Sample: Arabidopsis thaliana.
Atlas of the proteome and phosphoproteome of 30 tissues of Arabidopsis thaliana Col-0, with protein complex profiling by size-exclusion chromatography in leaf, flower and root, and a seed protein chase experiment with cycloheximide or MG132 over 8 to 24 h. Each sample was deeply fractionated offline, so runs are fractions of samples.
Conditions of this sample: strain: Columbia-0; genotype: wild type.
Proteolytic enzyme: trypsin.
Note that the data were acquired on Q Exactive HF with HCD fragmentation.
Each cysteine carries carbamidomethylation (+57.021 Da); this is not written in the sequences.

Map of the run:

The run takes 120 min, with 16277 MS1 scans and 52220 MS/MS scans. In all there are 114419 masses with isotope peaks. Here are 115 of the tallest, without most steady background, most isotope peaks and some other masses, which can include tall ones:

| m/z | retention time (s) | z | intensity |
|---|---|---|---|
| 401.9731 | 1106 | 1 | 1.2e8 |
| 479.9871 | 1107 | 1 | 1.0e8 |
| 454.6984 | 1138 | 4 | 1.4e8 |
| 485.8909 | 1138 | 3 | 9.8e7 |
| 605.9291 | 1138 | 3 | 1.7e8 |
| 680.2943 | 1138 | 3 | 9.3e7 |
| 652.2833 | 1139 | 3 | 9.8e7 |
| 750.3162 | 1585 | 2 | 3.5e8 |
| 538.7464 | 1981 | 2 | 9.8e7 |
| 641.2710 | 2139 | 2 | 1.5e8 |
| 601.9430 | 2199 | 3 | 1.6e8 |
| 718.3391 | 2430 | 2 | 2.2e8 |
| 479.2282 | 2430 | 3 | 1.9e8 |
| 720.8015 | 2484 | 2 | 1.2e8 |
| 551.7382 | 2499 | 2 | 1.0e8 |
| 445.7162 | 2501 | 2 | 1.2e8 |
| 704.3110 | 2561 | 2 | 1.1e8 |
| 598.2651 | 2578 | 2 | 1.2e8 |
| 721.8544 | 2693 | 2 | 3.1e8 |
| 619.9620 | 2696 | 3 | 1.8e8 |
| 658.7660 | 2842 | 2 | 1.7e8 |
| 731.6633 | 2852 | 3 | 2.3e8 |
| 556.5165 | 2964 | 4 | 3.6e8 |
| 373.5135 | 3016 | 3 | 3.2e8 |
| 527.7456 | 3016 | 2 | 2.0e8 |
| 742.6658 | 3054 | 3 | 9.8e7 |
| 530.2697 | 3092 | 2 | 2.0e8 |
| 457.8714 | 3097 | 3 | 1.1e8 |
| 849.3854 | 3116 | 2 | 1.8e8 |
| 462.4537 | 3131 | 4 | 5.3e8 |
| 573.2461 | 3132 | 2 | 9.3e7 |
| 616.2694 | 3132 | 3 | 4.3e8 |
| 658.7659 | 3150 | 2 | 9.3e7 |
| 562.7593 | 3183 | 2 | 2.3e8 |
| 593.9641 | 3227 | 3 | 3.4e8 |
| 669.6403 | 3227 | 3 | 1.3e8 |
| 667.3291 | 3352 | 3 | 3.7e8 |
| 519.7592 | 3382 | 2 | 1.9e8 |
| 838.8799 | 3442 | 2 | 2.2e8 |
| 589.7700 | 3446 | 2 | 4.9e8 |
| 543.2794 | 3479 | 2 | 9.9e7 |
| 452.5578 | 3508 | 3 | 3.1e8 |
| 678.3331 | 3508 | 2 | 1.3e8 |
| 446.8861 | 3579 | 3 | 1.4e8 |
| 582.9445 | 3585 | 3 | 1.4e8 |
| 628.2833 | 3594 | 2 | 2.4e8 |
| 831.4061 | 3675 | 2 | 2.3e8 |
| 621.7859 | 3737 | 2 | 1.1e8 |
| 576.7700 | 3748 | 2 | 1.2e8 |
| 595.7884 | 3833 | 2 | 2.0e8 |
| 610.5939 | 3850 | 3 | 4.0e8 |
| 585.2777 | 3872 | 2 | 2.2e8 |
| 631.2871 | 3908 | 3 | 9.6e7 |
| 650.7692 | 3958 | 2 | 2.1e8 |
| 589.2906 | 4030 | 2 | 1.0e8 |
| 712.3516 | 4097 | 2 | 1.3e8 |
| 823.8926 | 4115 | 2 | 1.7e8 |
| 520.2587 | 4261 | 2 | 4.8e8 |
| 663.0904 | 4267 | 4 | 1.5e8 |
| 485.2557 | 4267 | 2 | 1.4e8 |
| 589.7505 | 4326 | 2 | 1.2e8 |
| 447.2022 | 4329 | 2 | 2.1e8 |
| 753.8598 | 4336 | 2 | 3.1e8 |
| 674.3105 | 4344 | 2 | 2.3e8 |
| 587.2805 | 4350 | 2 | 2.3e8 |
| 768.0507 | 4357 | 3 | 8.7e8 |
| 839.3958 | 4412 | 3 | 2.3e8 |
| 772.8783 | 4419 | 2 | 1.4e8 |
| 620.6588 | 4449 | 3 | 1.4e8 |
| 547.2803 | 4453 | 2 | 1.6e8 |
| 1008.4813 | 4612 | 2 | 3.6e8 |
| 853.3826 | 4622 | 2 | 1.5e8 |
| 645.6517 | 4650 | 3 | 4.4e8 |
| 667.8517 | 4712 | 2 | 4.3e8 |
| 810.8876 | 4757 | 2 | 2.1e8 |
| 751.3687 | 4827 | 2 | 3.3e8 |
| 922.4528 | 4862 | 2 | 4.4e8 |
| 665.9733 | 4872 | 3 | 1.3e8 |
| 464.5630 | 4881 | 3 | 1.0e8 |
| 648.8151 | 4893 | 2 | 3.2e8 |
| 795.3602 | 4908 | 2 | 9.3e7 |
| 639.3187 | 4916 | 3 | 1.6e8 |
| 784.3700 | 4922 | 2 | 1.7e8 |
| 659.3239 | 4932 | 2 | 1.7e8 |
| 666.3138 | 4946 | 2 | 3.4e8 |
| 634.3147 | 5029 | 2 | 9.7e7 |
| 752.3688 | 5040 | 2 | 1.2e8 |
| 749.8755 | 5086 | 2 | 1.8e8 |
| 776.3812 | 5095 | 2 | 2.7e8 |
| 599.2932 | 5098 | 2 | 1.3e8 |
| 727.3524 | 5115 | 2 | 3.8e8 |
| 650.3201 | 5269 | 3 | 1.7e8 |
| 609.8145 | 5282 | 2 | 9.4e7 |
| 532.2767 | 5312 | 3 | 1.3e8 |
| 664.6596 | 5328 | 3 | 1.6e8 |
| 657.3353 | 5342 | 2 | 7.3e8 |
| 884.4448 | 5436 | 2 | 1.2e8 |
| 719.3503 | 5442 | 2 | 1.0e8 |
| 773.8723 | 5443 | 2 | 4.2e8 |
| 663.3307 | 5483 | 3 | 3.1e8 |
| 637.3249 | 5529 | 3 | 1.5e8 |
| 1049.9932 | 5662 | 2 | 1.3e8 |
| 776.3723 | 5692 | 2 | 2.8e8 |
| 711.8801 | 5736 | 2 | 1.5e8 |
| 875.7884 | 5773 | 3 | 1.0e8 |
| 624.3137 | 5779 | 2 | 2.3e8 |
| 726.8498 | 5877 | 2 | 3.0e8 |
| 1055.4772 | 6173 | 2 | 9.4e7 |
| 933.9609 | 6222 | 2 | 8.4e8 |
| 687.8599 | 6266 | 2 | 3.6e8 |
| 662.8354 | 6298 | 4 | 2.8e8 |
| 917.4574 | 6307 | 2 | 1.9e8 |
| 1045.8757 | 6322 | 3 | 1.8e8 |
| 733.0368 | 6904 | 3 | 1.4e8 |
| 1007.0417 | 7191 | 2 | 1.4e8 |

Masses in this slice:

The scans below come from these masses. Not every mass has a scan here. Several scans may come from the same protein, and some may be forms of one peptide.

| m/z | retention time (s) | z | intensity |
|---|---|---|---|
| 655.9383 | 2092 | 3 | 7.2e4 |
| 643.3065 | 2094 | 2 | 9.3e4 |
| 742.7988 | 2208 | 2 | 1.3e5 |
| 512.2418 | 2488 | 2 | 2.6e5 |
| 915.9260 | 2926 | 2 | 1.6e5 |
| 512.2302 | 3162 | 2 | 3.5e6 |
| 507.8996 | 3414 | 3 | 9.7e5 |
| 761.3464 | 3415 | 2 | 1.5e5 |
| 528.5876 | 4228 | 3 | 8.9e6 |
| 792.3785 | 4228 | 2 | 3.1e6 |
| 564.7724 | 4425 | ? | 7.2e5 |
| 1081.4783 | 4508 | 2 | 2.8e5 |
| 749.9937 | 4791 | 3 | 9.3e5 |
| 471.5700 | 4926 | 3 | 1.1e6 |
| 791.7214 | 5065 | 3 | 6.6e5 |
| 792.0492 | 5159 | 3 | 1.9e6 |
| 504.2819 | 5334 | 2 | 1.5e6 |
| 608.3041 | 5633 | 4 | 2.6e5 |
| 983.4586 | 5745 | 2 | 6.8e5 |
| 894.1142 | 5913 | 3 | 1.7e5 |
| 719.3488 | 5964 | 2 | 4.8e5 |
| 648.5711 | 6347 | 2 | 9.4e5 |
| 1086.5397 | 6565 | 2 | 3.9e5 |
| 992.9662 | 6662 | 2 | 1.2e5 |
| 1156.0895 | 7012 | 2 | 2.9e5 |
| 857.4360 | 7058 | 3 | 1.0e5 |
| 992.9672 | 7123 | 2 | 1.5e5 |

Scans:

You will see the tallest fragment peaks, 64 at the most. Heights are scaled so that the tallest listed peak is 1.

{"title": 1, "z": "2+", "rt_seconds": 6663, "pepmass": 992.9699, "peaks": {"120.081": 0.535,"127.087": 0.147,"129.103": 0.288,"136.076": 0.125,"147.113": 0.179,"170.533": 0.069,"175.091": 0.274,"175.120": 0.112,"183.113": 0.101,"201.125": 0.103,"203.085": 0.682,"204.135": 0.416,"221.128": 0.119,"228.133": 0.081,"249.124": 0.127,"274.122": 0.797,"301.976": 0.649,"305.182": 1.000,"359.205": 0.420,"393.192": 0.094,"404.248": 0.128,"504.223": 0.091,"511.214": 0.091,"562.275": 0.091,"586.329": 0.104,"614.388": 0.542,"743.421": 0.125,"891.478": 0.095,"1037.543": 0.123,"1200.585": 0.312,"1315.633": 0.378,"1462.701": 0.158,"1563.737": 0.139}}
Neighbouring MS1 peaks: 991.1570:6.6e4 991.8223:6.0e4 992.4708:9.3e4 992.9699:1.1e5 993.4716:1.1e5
Assignments: [(147.113, "y(1)"), (204.135, "y(2)"), (305.182, "y(3)"), (404.248, "y(4)"), (614.388, "y(6)"), (743.421, "y(7)"), (1037.543, "y(9)"), (1200.585, "y(10)"), (1315.633, "y(11)"), (1462.701, "y(12)"), (1563.737, "y(13)"), (203.085, "b(2)"), (274.122, "b(3)"), (129.103, "y(1)-H2O"), (504.223, "b(5)-H2O"), (175.091, "a(2)"), (183.113, "internal VT-H2O"), (201.125, "internal VT"), (221.128, "internal FT-CO"), (249.124, "internal FT"), (120.081, "immonium F"), (136.076, "immonium Y")]
Sequence: AMAFTFDYFM(ox)EPLVTGK with an M+1 precursor
Match confidence: very strong, 99%

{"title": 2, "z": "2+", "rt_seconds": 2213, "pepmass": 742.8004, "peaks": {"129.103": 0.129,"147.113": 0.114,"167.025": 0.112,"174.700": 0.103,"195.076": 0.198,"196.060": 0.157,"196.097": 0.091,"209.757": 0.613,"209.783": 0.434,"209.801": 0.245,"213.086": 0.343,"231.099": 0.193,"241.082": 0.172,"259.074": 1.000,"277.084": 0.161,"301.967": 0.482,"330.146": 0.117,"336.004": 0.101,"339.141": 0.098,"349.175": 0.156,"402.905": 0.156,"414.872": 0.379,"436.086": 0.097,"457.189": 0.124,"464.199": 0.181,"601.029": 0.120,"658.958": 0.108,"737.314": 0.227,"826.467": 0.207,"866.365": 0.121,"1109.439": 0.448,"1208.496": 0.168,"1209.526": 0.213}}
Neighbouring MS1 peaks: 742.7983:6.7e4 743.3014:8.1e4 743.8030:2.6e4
Assignments: [(147.113, "y(1)"), (349.175, "y(3)"), (464.199, "y(4)"), (737.314, "y(6)"), (866.365, "y(7)"), (1109.439, "y(9)"), (1208.496, "y(10)"), (277.084, "b(2)"), (129.103, "y(1)-H2O"), (213.086, "b(2)-CH4SO"), (259.074, "b(2)-H2O")]
Sequence: EM(ox)VDQECLDSDK
Match confidence: very strong, 99%

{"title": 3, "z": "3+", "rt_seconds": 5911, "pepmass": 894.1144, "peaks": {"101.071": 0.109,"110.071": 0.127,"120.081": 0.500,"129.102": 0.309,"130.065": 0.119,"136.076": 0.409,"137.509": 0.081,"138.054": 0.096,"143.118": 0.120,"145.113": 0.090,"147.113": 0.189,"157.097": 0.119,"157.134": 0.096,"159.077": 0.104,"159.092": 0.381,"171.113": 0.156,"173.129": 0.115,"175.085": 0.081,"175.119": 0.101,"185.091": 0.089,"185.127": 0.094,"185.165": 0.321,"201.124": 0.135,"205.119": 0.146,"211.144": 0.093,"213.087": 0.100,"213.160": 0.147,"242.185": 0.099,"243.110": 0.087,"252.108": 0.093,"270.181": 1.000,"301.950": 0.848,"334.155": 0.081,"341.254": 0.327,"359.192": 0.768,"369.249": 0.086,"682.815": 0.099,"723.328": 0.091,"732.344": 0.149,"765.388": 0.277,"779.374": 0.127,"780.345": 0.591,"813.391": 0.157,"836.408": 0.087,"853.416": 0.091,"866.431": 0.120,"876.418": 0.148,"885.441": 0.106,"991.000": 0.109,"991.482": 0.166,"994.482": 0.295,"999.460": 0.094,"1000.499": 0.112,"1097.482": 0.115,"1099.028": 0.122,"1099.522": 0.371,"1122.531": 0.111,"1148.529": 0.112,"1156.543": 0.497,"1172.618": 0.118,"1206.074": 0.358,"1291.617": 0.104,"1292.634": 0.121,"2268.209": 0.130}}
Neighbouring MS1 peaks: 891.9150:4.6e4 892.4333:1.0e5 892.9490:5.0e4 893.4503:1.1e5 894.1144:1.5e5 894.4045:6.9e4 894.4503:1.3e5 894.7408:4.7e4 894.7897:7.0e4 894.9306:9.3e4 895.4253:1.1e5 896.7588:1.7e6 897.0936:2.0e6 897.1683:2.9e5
Assignments: [(147.113, "y(1)"), (359.192, "y(3)"), (723.328, "y(7)"), (780.345, "y(8)"), (994.482, "y(10)"), (1122.531, "y(11)"), (1292.634, "y(13)"), (991.000, "y(18) 2+"), (1099.028, "y(20) 2+"), (1156.543, "y(21) 2+"), (1206.074, "y(22) 2+"), (157.097, "b(2)"), (270.181, "b(3)"), (369.249, "b(4)"), (876.418, "y(9)-NH3"), (885.441, "b(16)-H2O 2+"), (129.102, "a(2)"), (242.185, "a(3)"), (341.254, "a(4)"), (143.118, "internal GI-CO"), (171.113, "internal GI"), (185.091, "internal PD-CO"), (185.165, "internal IV-CO"), (213.087, "internal PD"), (213.160, "internal IV"), (101.071, "immonium Q"), (110.071, "immonium H"), (120.081, "immonium F"), (136.076, "immonium Y")]
Sequence: VGIVDSEYIFHQGIQTLGGSGYPDK
Match confidence: very strong, 99%

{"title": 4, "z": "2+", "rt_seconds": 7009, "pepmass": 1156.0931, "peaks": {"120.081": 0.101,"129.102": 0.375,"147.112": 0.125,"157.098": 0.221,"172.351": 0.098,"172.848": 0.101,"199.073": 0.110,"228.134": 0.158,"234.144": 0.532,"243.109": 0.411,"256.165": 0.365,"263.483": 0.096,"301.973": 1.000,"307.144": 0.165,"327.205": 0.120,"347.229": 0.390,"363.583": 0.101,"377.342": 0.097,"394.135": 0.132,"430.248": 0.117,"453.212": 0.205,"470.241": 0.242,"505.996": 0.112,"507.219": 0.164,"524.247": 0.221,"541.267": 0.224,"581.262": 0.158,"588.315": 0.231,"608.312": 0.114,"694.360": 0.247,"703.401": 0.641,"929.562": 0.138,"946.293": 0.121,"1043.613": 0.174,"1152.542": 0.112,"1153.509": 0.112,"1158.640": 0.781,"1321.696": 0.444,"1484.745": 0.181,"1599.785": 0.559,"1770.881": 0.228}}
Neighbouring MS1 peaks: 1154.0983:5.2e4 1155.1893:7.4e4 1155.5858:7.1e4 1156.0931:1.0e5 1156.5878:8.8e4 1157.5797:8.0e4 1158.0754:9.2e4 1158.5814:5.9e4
Assignments: [(147.112, "y(1)"), (234.144, "y(2)"), (347.229, "y(3)"), (703.401, "y(6)"), (929.562, "y(8)"), (1043.613, "y(9)"), (1158.640, "y(10)"), (1321.696, "y(11)"), (1484.745, "y(12)"), (1599.785, "y(13)"), (228.134, "b(3)"), (470.241, "b(5)"), (541.267, "b(6)"), (1152.542, "b(11)"), (129.102, "y(1)-H2O"), (453.212, "b(5)-NH3"), (524.247, "b(6)-NH3"), (581.262, "b(7)-NH3"), (694.360, "b(8)-NH3"), (243.109, "internal NQ")]
Sequence: GGINQAGIDYYN(deam)NLINELLSK with an M+1 precursor
Match confidence: strong, 85%
Other contenders: GGINQAGIDYYNN(deam)LINELLSK with an M+1 precursor - very weak, 5%

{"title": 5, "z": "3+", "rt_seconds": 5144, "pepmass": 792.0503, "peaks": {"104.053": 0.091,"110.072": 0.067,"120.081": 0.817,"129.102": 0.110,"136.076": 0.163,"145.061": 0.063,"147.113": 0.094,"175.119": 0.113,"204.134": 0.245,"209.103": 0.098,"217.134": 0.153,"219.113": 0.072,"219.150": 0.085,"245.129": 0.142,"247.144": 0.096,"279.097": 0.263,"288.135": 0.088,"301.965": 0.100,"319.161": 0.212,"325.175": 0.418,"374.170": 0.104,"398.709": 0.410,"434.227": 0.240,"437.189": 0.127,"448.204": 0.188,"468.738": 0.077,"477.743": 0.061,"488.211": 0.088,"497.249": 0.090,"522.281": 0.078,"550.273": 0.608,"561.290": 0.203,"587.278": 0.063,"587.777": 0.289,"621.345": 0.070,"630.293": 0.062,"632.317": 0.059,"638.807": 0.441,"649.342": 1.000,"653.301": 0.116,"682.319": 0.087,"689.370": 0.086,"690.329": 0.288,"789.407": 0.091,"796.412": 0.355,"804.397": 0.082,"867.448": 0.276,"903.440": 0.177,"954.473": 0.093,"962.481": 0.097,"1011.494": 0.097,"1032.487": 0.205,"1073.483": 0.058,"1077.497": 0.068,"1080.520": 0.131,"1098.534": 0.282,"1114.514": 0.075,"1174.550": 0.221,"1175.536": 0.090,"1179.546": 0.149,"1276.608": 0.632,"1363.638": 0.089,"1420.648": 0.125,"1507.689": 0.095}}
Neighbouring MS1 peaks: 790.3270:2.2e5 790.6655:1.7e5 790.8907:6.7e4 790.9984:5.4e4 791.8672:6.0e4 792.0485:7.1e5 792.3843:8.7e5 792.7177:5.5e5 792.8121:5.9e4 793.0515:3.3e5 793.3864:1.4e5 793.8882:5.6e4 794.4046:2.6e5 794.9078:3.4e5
Assignments: [(147.113, "y(1)"), (204.134, "y(2)"), (319.161, "y(3)"), (448.204, "y(4)"), (561.290, "y(5)"), (690.329, "y(6)"), (789.407, "y(7)"), (903.440, "y(8)"), (1032.487, "y(9)"), (1179.546, "y(10)"), (1276.608, "y(11)"), (638.807, "y(11) 2+"), (1363.638, "y(12)"), (682.319, "y(12) 2+"), (1420.648, "y(13)"), (1507.689, "y(14)"), (209.103, "b(2)"), (437.189, "b(5)"), (550.273, "b(6)"), (649.342, "b(7)"), (325.175, "b(7) 2+"), (796.412, "b(8)"), (398.709, "b(8) 2+"), (867.448, "b(9)"), (434.227, "b(9) 2+"), (954.473, "b(10)"), (477.743, "b(10) 2+"), (1011.494, "b(11)"), (1098.534, "b(12)"), (1114.514, "b(22) 2+"), (129.102, "y(1)-H2O"), (630.293, "y(11)-NH3 2+"), (632.317, "b(7)-NH3"), (468.738, "b(10)-H2O 2+"), (497.249, "b(11)-H2O 2+"), (1080.520, "b(12)-H2O"), (1077.497, "b(21)-NH3 2+"), (522.281, "a(6)"), (621.345, "a(7)"), (145.061, "internal SG"), (217.134, "internal PF-CO"), (219.113, "internal FA"), (219.150, "internal VF-CO"), (245.129, "internal PF"), (247.144, "internal VF"), (374.170, "internal PFE"), (488.211, "internal PFEN"), (110.072, "immonium H"), (120.081, "immonium F")]
Sequence: HAGGNIVFASGSPFENVELEN(deam)GK
Match confidence: very strong, 99%

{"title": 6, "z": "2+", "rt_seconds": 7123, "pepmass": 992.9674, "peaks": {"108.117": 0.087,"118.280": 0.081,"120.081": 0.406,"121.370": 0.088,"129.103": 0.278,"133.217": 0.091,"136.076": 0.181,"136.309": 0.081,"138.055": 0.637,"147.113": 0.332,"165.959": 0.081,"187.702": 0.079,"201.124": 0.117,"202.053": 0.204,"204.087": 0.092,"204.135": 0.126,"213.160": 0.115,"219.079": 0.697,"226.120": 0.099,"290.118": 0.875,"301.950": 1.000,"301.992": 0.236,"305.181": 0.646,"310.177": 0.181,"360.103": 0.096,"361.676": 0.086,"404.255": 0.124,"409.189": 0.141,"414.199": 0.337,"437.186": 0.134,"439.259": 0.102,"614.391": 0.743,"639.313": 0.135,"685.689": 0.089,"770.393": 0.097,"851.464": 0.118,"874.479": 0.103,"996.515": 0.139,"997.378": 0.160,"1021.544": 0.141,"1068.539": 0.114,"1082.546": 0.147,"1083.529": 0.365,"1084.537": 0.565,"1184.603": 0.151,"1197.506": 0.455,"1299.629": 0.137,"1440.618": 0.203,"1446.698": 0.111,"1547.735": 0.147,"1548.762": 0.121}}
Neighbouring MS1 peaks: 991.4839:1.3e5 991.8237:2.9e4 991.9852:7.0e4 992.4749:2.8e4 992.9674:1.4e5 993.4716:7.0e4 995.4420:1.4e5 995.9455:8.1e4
Assignments: [(147.113, "y(1)"), (204.135, "y(2)"), (305.181, "y(3)"), (404.255, "y(4)"), (614.391, "y(6)"), (874.479, "y(8)"), (1021.544, "y(9)"), (1184.603, "y(10)"), (1299.629, "y(11)"), (1446.698, "y(12)"), (1547.735, "y(13)"), (219.079, "b(2)"), (290.118, "b(3)"), (437.186, "b(4)"), (129.103, "y(1)-H2O"), (226.120, "b(3)-CH4SO"), (409.189, "a(4)"), (201.124, "internal VT"), (213.160, "internal LV"), (439.259, "internal EPLV"), (120.081, "immonium F"), (136.076, "immonium Y")]
Sequence: AM(ox)AFTFDYFMEPLVTGK with an M+1 precursor
Match confidence: very strong, 99%

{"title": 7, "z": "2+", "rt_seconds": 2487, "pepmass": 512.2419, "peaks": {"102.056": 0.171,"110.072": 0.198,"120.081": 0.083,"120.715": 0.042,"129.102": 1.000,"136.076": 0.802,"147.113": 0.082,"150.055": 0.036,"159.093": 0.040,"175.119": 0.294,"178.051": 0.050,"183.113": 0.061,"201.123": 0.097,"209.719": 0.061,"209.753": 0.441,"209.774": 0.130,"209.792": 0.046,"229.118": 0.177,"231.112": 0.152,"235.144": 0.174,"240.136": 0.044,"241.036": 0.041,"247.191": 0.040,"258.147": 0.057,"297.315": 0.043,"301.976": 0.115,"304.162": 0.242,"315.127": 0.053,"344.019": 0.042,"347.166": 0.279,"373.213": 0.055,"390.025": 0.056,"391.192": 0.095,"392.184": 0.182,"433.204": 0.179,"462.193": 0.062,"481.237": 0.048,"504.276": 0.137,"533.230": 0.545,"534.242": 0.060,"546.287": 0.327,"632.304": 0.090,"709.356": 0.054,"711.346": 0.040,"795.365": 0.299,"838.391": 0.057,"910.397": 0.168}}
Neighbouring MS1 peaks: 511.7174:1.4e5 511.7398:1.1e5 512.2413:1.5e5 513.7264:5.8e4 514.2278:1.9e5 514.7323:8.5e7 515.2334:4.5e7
Assignments: [(175.119, "y(1)"), (347.166, "y(3)"), (462.193, "y(4)"), (533.230, "y(5)"), (632.304, "y(6)"), (795.365, "y(7)"), (910.397, "y(8)"), (229.118, "b(2)"), (392.184, "b(3)"), (201.123, "a(2)"), (136.076, "immonium Y")]
Sequence: LDYVADGDR
Match confidence: very strong, 99%

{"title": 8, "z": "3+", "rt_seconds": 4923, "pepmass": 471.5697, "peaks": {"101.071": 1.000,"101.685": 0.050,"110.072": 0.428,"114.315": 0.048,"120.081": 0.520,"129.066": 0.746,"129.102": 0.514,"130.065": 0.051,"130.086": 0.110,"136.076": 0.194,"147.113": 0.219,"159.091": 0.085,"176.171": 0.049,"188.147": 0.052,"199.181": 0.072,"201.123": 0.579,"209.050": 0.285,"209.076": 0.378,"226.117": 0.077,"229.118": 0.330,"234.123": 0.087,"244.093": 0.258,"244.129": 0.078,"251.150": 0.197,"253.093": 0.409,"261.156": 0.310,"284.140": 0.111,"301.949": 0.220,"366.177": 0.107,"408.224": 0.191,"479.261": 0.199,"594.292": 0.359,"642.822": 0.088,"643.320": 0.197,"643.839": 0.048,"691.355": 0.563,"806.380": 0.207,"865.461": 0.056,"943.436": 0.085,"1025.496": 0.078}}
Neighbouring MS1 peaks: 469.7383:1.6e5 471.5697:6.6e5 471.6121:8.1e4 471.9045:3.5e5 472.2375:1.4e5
Assignments: [(147.113, "y(1)"), (261.156, "y(2)"), (408.224, "y(3)"), (691.355, "y(5)"), (806.380, "y(6)"), (943.436, "y(7)"), (642.822, "y(10) 2+"), (129.066, "b(2)"), (244.093, "b(3)"), (129.102, "y(1)-H2O"), (130.086, "y(1)-NH3"), (244.129, "y(2)-NH3"), (101.071, "a(2)"), (201.123, "internal DI-CO"), (229.118, "internal DI"), (251.150, "internal LH"), (253.093, "internal HD"), (284.140, "internal PW"), (366.177, "internal LHD"), (479.261, "internal DILH"), (110.072, "immonium H"), (120.081, "immonium F"), (159.091, "immonium W")]
Sequence: GADILHDPWFNK
Match confidence: very strong, 99%

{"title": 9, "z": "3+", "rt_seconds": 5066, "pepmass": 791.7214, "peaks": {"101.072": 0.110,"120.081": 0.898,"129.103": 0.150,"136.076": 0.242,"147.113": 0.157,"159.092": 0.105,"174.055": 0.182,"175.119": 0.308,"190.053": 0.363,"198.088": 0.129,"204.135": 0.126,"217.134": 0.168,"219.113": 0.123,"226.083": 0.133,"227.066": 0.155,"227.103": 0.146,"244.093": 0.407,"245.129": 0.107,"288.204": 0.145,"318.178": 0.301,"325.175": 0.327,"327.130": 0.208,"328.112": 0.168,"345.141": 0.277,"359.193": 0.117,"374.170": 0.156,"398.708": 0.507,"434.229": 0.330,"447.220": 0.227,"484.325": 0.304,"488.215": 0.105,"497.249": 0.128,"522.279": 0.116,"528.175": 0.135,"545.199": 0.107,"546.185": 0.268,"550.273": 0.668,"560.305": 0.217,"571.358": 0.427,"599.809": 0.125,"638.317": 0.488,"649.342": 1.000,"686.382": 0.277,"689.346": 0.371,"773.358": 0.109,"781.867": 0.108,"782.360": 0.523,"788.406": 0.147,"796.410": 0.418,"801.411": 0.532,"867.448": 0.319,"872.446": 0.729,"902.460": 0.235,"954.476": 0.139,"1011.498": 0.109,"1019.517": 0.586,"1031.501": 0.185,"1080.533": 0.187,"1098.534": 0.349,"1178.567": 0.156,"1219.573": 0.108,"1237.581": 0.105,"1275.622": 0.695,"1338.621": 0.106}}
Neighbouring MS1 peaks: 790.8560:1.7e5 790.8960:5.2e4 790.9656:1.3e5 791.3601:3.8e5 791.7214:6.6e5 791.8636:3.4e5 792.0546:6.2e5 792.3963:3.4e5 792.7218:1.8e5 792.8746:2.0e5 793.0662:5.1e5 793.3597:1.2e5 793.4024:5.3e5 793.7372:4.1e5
Relative to scan 5, the neutral mass is about 0.99 Da lighter. The peaks in common include scan 5's b(8) 2+, b(9), b(9) 2+, b(10), b(11), b(12), y(1) and y(2). Moved by the same mass: scan 5's y(3) to 318.178, y(4) to 447.220, y(5) to 560.305, y(6) to 689.346, y(7) to 788.406.
Assignments: [(147.113, "y(1)"), (204.135, "y(2)"), (318.178, "y(3)"), (447.220, "y(4)"), (560.305, "y(5)"), (689.346, "y(6)"), (788.406, "y(7)"), (902.460, "y(8)"), (1031.501, "y(9)"), (1178.567, "y(10)"), (1275.622, "y(11)"), (638.317, "y(11) 2+"), (550.273, "b(6)"), (649.342, "b(7)"), (325.175, "b(7) 2+"), (796.410, "b(8)"), (398.708, "b(8) 2+"), (867.448, "b(9)"), (434.229, "b(9) 2+"), (954.476, "b(10)"), (1011.498, "b(11)"), (1098.534, "b(12)"), (129.103, "y(1)-H2O"), (497.249, "b(11)-H2O 2+"), (1080.533, "b(12)-H2O"), (522.279, "a(6)"), (217.134, "internal PF-CO"), (219.113, "internal FA"), (226.083, "internal EN-H2O"), (244.093, "internal EN"), (245.129, "internal PF"), (374.170, "internal PFE"), (488.215, "internal PFEN"), (120.081, "immonium F")]
Sequence: HAGGNIVFASGSPFENVELENGK
Match confidence: very strong, 99%

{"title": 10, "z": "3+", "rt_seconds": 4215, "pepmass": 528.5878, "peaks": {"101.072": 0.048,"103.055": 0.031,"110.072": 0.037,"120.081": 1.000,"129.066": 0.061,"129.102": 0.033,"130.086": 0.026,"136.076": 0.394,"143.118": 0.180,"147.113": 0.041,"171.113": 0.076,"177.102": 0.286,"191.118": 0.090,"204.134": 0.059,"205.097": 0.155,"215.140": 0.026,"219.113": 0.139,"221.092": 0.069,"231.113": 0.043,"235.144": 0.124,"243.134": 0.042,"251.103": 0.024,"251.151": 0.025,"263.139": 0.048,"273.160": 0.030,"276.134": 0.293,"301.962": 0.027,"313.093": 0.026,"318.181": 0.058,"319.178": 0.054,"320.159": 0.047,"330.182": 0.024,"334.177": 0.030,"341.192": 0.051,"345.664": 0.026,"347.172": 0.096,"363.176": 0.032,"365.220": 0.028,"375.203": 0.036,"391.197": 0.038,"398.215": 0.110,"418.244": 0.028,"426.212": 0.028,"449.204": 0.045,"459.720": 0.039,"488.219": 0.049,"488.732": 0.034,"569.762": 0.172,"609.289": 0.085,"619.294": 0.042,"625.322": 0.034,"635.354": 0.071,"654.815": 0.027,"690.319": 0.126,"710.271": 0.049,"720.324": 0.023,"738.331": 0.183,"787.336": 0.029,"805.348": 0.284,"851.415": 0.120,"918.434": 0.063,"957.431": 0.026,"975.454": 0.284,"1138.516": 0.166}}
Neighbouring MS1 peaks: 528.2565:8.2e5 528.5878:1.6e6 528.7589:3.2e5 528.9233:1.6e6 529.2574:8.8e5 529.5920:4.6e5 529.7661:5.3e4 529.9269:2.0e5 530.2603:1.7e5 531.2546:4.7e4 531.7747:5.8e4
Assignments: [(147.113, "y(1)"), (204.134, "y(2)"), (341.192, "y(3)"), (398.215, "y(4)"), (690.319, "y(6)"), (345.664, "y(6) 2+"), (805.348, "y(7)"), (918.434, "y(8)"), (459.720, "y(8) 2+"), (975.454, "y(9)"), (1138.516, "y(10)"), (569.762, "y(10) 2+"), (619.294, "y(11) 2+"), (654.815, "y(12) 2+"), (129.066, "b(2)"), (276.134, "b(3)"), (347.172, "b(4)"), (129.102, "y(1)-H2O"), (130.086, "y(1)-NH3"), (787.336, "y(7)-H2O"), (101.072, "a(2)"), (319.178, "a(4)"), (143.118, "internal AV-CO"), (171.113, "internal AV"), (177.102, "internal GF-CO"), (191.118, "internal FA-CO"), (205.097, "internal GF"), (219.113, "internal FA"), (221.092, "internal YG"), (235.144, "internal VY-CO"), (263.139, "internal VY"), (318.181, "internal FAV"), (320.159, "internal VYG"), (334.177, "internal AVY"), (375.203, "internal GFAV"), (391.197, "internal AVYG"), (449.204, "internal YGID"), (110.072, "immonium H"), (120.081, "immonium F"), (136.076, "immonium Y")]
Sequence: AGFAVYGIDYEGHGK
Match confidence: very strong, 99%

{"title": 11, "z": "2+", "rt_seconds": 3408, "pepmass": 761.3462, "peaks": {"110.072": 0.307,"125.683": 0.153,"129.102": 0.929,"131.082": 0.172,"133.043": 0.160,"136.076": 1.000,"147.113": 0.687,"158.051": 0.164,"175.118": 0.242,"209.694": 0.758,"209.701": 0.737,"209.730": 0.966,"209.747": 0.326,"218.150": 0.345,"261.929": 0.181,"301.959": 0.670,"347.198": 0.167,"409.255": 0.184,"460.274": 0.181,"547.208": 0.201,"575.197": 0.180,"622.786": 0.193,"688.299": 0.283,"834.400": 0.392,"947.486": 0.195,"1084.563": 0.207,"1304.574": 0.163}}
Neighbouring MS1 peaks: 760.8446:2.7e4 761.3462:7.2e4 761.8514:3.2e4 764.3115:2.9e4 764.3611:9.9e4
Assignments: [(147.113, "y(1)"), (218.150, "y(2)"), (347.198, "y(3)"), (460.274, "y(4)"), (834.400, "y(7)"), (947.486, "y(8)"), (1084.563, "y(9)"), (622.786, "y(10) 2+"), (575.197, "b(4)"), (688.299, "b(5)"), (129.102, "y(1)-H2O"), (547.208, "a(4)"), (110.072, "immonium H"), (133.043, "immonium C(cam)"), (136.076, "immonium Y")]
Sequence: YNCHLMENIEAK
Match confidence: very strong, 99%

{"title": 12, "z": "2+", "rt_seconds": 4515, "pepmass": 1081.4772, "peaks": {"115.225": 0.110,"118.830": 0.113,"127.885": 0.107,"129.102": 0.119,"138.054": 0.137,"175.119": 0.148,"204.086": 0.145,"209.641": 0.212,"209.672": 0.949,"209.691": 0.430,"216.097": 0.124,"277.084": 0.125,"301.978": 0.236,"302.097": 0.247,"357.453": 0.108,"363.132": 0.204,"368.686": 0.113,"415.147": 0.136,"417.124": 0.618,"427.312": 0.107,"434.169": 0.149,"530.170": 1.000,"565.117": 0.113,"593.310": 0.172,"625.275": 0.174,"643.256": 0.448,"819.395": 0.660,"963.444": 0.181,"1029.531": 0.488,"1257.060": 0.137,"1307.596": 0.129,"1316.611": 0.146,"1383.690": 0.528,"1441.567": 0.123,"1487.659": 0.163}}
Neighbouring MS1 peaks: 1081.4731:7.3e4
Assignments: [(175.119, "y(1)"), (819.395, "y(7)"), (1029.531, "y(9)"), (1383.690, "y(12)"), (216.097, "b(2)"), (363.132, "b(3)"), (434.169, "b(4)")]
Sequence: TNM(ox)AGDGDPQEPLPEGFVDR with an M+1 precursor
Match confidence: strong, 90%

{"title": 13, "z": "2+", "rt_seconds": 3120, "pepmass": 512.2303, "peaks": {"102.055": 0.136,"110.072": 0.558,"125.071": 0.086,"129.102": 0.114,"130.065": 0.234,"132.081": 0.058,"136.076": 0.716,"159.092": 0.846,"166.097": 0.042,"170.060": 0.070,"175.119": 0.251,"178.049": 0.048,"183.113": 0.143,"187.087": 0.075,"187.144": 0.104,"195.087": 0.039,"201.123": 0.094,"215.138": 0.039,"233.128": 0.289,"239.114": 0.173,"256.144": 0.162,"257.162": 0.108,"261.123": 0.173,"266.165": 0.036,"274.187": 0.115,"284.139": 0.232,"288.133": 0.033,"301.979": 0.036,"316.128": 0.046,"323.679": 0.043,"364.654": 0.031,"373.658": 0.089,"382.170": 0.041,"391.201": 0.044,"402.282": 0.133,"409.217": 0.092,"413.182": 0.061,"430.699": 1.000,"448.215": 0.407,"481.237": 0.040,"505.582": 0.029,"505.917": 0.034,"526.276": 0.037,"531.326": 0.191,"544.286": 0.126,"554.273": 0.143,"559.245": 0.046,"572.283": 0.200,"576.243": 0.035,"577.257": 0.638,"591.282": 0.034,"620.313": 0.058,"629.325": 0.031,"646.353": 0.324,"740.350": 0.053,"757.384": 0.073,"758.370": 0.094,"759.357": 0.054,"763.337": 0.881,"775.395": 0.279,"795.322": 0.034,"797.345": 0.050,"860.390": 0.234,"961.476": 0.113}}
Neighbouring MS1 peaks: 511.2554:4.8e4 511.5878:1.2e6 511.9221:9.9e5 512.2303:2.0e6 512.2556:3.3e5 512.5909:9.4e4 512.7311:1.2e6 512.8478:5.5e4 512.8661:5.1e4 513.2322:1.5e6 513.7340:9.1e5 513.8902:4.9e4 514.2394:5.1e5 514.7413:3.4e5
Assignments: [(175.119, "y(1)"), (448.215, "y(4)"), (577.257, "y(5)"), (763.337, "y(6)"), (382.170, "y(6) 2+"), (860.390, "y(7)"), (430.699, "y(7) 2+"), (261.123, "b(2)"), (576.243, "b(4)"), (559.245, "y(5)-H2O"), (373.658, "y(6)-NH3 2+"), (233.128, "a(2)"), (256.144, "internal PW-CO"), (284.139, "internal PW"), (288.133, "internal WE-CO"), (316.128, "internal WE"), (413.182, "internal PWE"), (102.055, "immonium E"), (136.076, "immonium Y"), (159.092, "immonium W")]
Sequence: YPWEGSER
Match confidence: very strong, 99%
Probable second peptide in the scan: HTLGYWEDEKVR, 3+, precursor 511.59. Ions: b(2) 239.114, y(2) 274.187, y(3) 402.282, b(4) 409.217, y(4) 531.326, b(5) 572.283, y(5) 646.353, y(6) 775.395, y(7) 961.476

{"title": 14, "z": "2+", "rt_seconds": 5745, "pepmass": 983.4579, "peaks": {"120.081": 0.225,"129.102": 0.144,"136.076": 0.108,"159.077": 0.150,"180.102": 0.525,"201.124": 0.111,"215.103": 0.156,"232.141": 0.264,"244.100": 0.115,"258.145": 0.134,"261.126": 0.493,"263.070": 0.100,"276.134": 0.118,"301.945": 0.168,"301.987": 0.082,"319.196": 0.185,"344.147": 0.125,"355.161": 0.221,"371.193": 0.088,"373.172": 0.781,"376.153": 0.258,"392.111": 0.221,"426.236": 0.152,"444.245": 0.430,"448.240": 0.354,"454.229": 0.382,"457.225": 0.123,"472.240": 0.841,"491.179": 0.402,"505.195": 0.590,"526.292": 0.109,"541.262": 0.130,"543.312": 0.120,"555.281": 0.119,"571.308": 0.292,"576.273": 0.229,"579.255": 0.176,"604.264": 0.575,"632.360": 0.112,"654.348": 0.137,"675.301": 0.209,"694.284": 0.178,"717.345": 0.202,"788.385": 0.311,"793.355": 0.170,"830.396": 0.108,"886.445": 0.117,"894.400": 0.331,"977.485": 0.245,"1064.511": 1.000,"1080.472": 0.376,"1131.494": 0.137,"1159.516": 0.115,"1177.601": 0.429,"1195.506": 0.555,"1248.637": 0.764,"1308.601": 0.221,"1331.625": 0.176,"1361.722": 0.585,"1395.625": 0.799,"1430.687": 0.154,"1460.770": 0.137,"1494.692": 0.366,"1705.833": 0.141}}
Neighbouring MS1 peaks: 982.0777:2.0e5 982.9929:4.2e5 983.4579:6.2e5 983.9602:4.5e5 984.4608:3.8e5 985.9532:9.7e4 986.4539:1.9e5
Assignments: [(232.141, "y(2)"), (579.255, "y(5)"), (694.284, "y(6)"), (793.355, "y(7)"), (894.400, "y(8)"), (1080.472, "y(9)"), (1195.506, "y(10)"), (1308.601, "y(11)"), (1395.625, "y(12)"), (1494.692, "y(13)"), (159.077, "b(2)"), (258.145, "b(3)"), (373.172, "b(4)"), (472.240, "b(5)"), (571.308, "b(6)"), (886.445, "b(9)"), (830.396, "y(8)-CH4SO"), (1331.625, "y(12)-CH4SO"), (1430.687, "y(13)-CH4SO"), (788.385, "y(14)-H2O 2+"), (355.161, "b(4)-H2O"), (454.229, "b(5)-H2O"), (444.245, "a(5)"), (543.312, "a(6)"), (371.193, "internal GVDV")]
Sequence: TGVDVVSLDWTVDM(ox)AEGR
Match confidence: strong, 90%
Probable second peptide in the scan: IM(ox)DEVIAISSEEAIETAK, 2+, precursor 982.99. Ions: b(2) 261.126, y(3) 319.196, b(3) 376.153, y(4) 448.240, b(4) 505.195, b(5) 604.264, y(6) 632.360, b(6) 717.345, y(9) 977.485, y(10) 1064.511, y(11) 1177.601, y(12) 1248.637, y(13) 1361.722

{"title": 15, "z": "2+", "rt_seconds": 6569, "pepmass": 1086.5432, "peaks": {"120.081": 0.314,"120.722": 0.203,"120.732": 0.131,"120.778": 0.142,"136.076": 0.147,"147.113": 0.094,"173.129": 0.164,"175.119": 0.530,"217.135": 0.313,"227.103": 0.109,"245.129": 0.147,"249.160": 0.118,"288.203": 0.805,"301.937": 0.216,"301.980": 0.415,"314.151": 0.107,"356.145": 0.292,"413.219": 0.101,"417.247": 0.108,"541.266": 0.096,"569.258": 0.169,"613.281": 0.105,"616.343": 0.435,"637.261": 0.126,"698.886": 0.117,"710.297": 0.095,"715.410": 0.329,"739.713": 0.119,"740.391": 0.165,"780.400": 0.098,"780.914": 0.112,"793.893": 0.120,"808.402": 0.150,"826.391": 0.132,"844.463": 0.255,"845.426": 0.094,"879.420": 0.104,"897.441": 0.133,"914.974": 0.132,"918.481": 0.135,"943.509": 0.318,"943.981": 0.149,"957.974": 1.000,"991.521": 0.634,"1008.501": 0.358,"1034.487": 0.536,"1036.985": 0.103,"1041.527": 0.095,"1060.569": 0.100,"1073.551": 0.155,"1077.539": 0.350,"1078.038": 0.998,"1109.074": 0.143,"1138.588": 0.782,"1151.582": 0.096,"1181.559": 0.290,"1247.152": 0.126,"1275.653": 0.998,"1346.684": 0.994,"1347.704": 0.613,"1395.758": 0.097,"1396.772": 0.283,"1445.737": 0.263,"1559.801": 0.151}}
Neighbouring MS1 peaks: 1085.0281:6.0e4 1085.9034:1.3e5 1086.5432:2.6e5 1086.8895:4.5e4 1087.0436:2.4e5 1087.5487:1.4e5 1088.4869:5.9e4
Assignments: [(175.119, "y(1)"), (288.203, "y(2)"), (417.247, "y(3)"), (616.343, "y(5)"), (715.410, "y(6)"), (844.463, "y(7)"), (991.521, "y(8)"), (1138.588, "y(9)"), (1275.653, "y(10)"), (1346.684, "y(11)"), (1445.737, "y(12)"), (1559.801, "y(13)"), (780.400, "y(13) 2+"), (957.974, "y(16) 2+"), (1008.501, "y(17) 2+"), (613.281, "b(6)"), (826.391, "b(8)"), (897.441, "b(9)"), (1034.487, "b(10)"), (1181.559, "b(11)"), (710.297, "b(7)-NH3"), (879.420, "b(9)-H2O"), (1077.539, "prec-H2O 2+"), (1078.038, "prec-NH3 2+"), (227.103, "internal PE"), (356.145, "internal PEE"), (569.258, "internal PEENV"), (120.081, "immonium F")]
Sequence: VGTPEENVAHFFEVAQEIR
Match confidence: very strong, 99%

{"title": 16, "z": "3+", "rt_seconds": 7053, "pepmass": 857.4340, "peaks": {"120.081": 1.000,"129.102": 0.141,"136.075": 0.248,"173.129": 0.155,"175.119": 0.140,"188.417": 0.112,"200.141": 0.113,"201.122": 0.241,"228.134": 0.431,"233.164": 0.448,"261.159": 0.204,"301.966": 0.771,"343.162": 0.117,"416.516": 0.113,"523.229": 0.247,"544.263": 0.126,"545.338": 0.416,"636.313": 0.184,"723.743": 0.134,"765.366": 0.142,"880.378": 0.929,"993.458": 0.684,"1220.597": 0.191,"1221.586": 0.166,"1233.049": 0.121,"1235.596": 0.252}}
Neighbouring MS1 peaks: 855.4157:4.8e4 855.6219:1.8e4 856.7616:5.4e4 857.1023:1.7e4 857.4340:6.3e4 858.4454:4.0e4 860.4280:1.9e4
Assignments: [(175.119, "y(1)"), (523.229, "y(4)"), (636.313, "y(5)"), (765.366, "y(6)"), (880.378, "y(7)"), (993.458, "y(8)"), (1220.597, "y(10)"), (261.159, "b(2)"), (1235.596, "b(12)"), (233.164, "a(2)"), (200.141, "internal IN-CO"), (228.134, "internal IN"), (120.081, "immonium F")]
Sequence: LFGEAPHLPDSAINLLDELCSTR with an M+2 precursor
Match confidence: strong, 90%

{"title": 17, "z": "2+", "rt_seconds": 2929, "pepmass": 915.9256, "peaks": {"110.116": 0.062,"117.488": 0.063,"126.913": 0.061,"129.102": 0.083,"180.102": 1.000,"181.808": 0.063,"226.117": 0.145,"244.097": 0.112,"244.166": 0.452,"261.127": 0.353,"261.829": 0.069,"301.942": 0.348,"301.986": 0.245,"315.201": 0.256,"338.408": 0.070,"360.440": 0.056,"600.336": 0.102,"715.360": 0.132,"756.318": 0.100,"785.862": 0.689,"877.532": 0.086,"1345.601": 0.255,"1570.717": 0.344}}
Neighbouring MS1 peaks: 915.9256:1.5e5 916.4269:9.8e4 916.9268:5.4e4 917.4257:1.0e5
Assignments: [(244.166, "y(2)"), (315.201, "y(3)"), (600.336, "y(6)"), (715.360, "y(7)"), (1345.601, "y(13)"), (1570.717, "y(15)"), (785.862, "y(15) 2+"), (261.127, "b(2)"), (129.102, "y(1)-H2O"), (226.117, "internal PQ")]
Sequence: IM(ox)PQGEDDTIN(deam)GEVAPK
Match confidence: strong, 90%

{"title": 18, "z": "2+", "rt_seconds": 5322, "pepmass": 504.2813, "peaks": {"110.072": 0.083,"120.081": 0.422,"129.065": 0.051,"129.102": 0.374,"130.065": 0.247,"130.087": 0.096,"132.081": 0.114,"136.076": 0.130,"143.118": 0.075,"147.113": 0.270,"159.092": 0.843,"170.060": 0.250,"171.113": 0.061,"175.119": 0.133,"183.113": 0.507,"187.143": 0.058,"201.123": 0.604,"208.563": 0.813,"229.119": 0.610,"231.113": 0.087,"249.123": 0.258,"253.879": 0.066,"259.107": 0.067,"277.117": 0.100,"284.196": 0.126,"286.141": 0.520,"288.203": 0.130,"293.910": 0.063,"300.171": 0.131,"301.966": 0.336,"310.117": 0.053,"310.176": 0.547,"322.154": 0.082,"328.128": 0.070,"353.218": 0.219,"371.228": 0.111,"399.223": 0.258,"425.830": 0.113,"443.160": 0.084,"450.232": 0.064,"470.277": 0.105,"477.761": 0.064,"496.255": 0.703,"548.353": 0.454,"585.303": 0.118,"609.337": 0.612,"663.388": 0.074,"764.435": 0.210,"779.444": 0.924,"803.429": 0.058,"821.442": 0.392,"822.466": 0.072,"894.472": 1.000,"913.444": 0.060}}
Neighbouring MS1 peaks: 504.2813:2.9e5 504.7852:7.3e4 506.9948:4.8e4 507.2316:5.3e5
Assignments: [(147.113, "y(1)"), (310.176, "y(2)"), (496.255, "y(3)"), (609.337, "y(4)"), (779.444, "y(6)"), (894.472, "y(7)"), (229.119, "b(2)"), (286.141, "b(3)"), (399.223, "b(4)"), (129.102, "y(1)-H2O"), (130.087, "y(1)-NH3"), (201.123, "a(2)"), (371.228, "a(4)"), (143.118, "internal GL-CO"), (171.113, "internal GL"), (284.196, "internal GLL"), (300.171, "internal LW"), (470.277, "internal GLLW"), (136.076, "immonium Y"), (159.092, "immonium W")]
Sequence: LDGLLWYK
Match confidence: very strong, 99%

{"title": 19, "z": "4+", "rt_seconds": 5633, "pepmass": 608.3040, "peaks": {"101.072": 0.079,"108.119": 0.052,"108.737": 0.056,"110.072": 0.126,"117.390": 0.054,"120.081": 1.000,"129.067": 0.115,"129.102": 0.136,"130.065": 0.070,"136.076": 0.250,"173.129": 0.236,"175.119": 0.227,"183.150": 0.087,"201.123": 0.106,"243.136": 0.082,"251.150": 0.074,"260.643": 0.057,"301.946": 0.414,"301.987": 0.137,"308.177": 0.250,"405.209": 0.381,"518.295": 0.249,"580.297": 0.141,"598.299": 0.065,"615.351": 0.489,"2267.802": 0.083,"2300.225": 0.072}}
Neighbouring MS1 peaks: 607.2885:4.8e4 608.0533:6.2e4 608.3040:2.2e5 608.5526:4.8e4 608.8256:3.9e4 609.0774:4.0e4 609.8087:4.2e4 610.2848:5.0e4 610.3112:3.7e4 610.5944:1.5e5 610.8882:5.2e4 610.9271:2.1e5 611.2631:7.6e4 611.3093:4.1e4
Assignments: [(175.119, "y(1)"), (405.209, "y(3)"), (518.295, "y(4)"), (615.351, "y(5)"), (308.177, "y(5) 2+"), (129.067, "b(2)"), (101.072, "a(2)"), (251.150, "internal LH"), (110.072, "immonium H"), (120.081, "immonium F")]
Sequence: GADILHDPWFNKDTGFPLTER with an M+1 precursor
Match confidence: strong, 90%

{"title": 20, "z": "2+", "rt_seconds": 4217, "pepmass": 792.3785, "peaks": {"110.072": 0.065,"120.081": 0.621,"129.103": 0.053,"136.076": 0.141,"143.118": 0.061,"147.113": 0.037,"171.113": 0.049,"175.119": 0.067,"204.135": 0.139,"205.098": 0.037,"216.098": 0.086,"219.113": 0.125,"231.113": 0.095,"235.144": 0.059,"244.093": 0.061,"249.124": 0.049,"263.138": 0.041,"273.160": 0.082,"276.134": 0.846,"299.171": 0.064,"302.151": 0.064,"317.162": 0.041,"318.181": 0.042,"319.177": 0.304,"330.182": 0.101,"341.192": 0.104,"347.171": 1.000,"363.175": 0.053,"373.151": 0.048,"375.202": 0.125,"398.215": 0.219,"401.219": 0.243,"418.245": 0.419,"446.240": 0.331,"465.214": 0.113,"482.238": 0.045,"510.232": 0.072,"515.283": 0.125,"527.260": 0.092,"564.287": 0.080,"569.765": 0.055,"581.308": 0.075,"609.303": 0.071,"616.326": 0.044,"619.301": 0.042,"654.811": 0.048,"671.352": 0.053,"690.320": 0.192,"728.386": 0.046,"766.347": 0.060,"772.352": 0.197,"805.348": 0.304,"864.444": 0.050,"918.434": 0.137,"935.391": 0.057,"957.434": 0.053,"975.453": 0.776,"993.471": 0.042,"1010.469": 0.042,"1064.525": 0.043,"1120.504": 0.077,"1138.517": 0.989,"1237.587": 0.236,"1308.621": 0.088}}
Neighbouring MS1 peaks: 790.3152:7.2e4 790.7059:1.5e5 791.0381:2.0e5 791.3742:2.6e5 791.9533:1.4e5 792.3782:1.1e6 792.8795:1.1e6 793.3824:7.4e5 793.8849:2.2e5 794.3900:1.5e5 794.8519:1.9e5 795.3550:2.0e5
Same neutral mass as scan 10, at another charge and at about the same time. Shared peaks include scan 10's y(6), y(7), y(8), y(9), y(10), y(10) 2+, y(11) 2+ and y(12) 2+.
Assignments: [(147.113, "y(1)"), (204.135, "y(2)"), (341.192, "y(3)"), (398.215, "y(4)"), (527.260, "y(5)"), (690.320, "y(6)"), (805.348, "y(7)"), (918.434, "y(8)"), (975.453, "y(9)"), (1138.517, "y(10)"), (569.765, "y(10) 2+"), (1237.587, "y(11)"), (619.301, "y(11) 2+"), (1308.621, "y(12)"), (654.811, "y(12) 2+"), (276.134, "b(3)"), (347.171, "b(4)"), (446.240, "b(5)"), (609.303, "b(6)"), (129.103, "y(1)-H2O"), (510.232, "y(5)-NH3"), (957.434, "y(9)-H2O"), (1120.504, "y(10)-H2O"), (319.177, "a(4)"), (418.245, "a(5)"), (581.308, "a(6)"), (143.118, "internal AV-CO"), (171.113, "internal AV"), (205.098, "internal GF"), (219.113, "internal FA"), (235.144, "internal VY-CO"), (263.138, "internal VY"), (318.181, "internal FAV"), (375.202, "internal GFAV"), (110.072, "immonium H"), (120.081, "immonium F"), (136.076, "immonium Y")]
Sequence: AGFAVYGIDYEGHGK
Match confidence: very strong, 99%

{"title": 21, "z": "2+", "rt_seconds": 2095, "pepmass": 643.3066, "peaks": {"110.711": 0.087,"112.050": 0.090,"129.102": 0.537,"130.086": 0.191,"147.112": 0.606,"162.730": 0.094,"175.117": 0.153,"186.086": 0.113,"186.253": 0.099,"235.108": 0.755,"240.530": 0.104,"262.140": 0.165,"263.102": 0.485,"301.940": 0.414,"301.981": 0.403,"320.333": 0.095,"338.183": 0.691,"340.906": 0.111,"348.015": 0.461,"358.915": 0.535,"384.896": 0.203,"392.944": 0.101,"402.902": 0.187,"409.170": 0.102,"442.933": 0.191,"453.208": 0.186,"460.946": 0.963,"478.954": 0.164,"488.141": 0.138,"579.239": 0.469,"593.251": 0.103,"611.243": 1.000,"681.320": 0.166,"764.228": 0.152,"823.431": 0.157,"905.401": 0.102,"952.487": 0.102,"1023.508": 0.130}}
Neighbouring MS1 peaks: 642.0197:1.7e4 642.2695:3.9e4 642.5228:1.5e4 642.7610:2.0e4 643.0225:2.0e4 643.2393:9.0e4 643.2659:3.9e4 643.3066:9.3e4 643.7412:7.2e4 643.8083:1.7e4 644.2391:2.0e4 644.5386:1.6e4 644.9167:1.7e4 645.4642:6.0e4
Assignments: [(147.112, "y(1)"), (823.431, "y(7)"), (952.487, "y(8)"), (1023.508, "y(9)"), (263.102, "b(2)"), (905.401, "b(8)"), (453.208, "b(8) 2+"), (129.102, "y(1)-H2O"), (130.086, "y(1)-NH3"), (235.108, "a(2)")]
Sequence: DFAENKAEYAK
Match confidence: strong, 90%

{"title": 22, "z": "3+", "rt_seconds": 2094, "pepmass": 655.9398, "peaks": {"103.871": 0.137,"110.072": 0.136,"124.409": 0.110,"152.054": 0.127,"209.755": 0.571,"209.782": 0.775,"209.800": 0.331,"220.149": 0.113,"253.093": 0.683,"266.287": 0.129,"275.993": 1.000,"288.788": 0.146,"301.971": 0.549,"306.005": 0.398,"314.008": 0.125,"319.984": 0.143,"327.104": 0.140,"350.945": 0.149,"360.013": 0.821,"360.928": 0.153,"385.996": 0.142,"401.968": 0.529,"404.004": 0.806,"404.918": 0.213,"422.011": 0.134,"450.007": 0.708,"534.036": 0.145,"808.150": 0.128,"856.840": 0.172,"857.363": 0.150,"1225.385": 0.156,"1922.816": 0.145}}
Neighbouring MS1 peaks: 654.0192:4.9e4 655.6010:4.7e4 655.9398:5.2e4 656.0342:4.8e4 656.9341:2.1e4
Assignments: no assignments
Sequence: no peptide assigned

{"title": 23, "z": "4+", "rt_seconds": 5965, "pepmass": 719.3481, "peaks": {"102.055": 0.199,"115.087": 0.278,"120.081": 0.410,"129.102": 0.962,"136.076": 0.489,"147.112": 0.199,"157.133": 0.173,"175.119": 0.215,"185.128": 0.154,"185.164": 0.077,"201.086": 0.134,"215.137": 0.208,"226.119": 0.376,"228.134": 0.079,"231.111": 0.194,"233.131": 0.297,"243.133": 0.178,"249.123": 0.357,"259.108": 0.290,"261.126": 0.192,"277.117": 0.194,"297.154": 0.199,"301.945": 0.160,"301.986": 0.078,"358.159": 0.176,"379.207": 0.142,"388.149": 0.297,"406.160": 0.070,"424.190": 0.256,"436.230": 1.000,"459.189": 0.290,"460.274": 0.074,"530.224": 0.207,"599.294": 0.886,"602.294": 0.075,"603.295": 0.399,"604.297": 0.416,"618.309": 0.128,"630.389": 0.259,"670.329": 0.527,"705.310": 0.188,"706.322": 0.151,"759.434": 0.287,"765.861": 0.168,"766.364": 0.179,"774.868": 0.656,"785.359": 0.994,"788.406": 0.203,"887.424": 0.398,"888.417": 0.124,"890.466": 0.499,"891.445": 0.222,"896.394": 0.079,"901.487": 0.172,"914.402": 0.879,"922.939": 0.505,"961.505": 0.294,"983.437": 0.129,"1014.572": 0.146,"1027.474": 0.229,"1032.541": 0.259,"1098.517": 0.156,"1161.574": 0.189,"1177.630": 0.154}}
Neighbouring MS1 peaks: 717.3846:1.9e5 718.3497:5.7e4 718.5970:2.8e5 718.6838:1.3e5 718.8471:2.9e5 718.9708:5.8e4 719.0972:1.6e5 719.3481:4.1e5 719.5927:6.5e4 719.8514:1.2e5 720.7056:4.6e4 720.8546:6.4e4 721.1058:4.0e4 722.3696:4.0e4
Assignments: [(175.119, "y(1)"), (379.207, "y(3)"), (436.230, "y(4)"), (599.294, "y(5)"), (670.329, "y(6)"), (785.359, "y(7)"), (914.402, "y(8)"), (1027.474, "y(9)"), (1098.517, "y(10)"), (774.868, "b(13) 2+"), (887.424, "b(15) 2+"), (922.939, "b(16) 2+"), (896.394, "y(8)-H2O"), (765.861, "b(13)-H2O 2+"), (766.364, "b(13)-NH3 2+"), (157.133, "internal AL-CO"), (185.128, "internal AL"), (215.137, "internal LE-CO"), (226.119, "internal PQ"), (243.133, "internal LE"), (297.154, "internal PQA"), (358.159, "internal LED"), (102.055, "immonium E"), (120.081, "immonium F"), (136.076, "immonium Y")]
Sequence: GIKPFATM(ox)FHWDTPQALEDAYGGFR with an M+3 precursor
Match confidence: moderate, 75%
Other contenders: GIKPFATMFHW(ox)DTPQALEDAYGGFR with an M+3 precursor - very weak, 15%
Too few site-determining ions to place the modification firmly.

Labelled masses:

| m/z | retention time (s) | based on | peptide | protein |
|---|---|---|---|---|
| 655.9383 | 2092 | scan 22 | not assigned | - |
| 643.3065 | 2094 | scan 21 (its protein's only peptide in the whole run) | DFAENKAEYAK | Late embryogenesis abundant protein ECP63-like domain-containing protein (A0A5S9WYZ5) (rests on one peptide) |
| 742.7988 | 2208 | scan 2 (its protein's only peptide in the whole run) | EM(ox)VDQECLDSDK | DUF7026 domain-containing protein (Q9FGE8) (rests on one peptide) |
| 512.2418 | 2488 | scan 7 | LDYVADGDR | UGT71C5 |
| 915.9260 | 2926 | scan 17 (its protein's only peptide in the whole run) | IM(ox)PQGEDDTIN(deam)GEVAPK | Symplekin (A0A178WK22) (rests on one peptide) |
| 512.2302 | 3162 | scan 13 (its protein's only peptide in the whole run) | YPWEGSER | EIF2B (rests on one peptide) |
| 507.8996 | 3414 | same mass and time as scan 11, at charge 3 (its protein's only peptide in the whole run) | YNCHLMENIEAK | IPP2 (rests on one peptide) |
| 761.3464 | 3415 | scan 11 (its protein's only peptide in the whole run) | YNCHLMENIEAK | IPP2 (rests on one peptide) |
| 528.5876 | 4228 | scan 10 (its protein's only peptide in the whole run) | AGFAVYGIDYEGHGK | Serine aminopeptidase S33 domain-containing protein (A0A654F5J5) (rests on one peptide) |
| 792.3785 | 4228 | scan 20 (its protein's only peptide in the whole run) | AGFAVYGIDYEGHGK | Serine aminopeptidase S33 domain-containing protein (A0A654F5J5) (rests on one peptide) |
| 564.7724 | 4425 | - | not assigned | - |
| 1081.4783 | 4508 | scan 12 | TNM(ox)AGDGDPQEPLPEGFVDR with an M+1 precursor | UGT71C5 |
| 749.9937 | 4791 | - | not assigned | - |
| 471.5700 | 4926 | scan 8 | GADILHDPWFNK | NAD-ME2 |
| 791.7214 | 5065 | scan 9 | HAGGNIVFASGSPFENVELENGK | NAD-ME2 |
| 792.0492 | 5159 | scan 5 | HAGGNIVFASGSPFENVELEN(deam)GK | NAD-ME2 |
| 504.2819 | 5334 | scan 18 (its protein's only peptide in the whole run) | LDGLLWYK | hypothetical protein (A0A7G2ET13) (rests on one peptide) |
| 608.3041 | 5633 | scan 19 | GADILHDPWFNKDTGFPLTER with an M+1 precursor | NAD-ME2 |
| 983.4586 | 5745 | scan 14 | TGVDVVSLDWTVDM(ox)AEGR | HEME2 |
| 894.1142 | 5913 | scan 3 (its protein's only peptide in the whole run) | VGIVDSEYIFHQGIQTLGGSGYPDK | At1g61240 (Q8GYU5) (rests on one peptide) |
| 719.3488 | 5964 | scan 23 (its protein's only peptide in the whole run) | GIKPFATM(ox)FHWDTPQALEDAYGGFR with an M+3 precursor (site uncertain) | BGLU15 (rests on one peptide) |
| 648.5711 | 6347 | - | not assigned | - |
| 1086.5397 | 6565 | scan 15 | VGTPEENVAHFFEVAQEIR | HEME2 |
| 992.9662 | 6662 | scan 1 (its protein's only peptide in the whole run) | AMAFTFDYFM(ox)EPLVTGK with an M+1 precursor | BGLU15 (or a close relative) (rests on one peptide) |
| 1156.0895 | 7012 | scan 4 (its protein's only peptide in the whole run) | GGINQAGIDYYN(deam)NLINELLSK with an M+1 precursor | BGLU15 (or a close relative) (rests on one peptide) |
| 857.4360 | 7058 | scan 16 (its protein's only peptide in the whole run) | LFGEAPHLPDSAINLLDELCSTR with an M+2 precursor | Symplekin (A0A178WK22) (rests on one peptide) |
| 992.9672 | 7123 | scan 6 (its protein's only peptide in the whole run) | AM(ox)AFTFDYFMEPLVTGK with an M+1 precursor | BGLU15 (or a close relative) (rests on one peptide) |

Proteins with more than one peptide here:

- Scans 1, 4, 6 and 23: 3 peptides of Beta-glucosidase 15 (BGLU15, O64879). These scans cover residues 124-169 and 291-307 of its 506 residues. 2 of the peptides could also come from a close relative.
- Scans 5, 8, 9 and 19: 3 peptides of NAD-dependent malic enzyme 2, mitochondrial (NAD-ME2, Q8L7K9). These scans cover residues 39-59 and 464-486 of its 607 residues.
- Scans 7 and 12: 2 peptides of UDP-glycosyltransferase 71C5 (UGT71C5, Q9FE68). These scans cover residues 319-338 and 410-418 of its 480 residues.
- Scans 14 and 15: 2 peptides of Uroporphyrinogen decarboxylase 2, chloroplastic (HEME2, O22886). These scans cover residues 307-324 and 375-393 of its 394 residues.
- Scans 16 and 17: 2 peptides of Symplekin (AXX17_At1g27980, A0A178WK22). These scans cover residues 365-381 and 828-850 of its 1326 residues.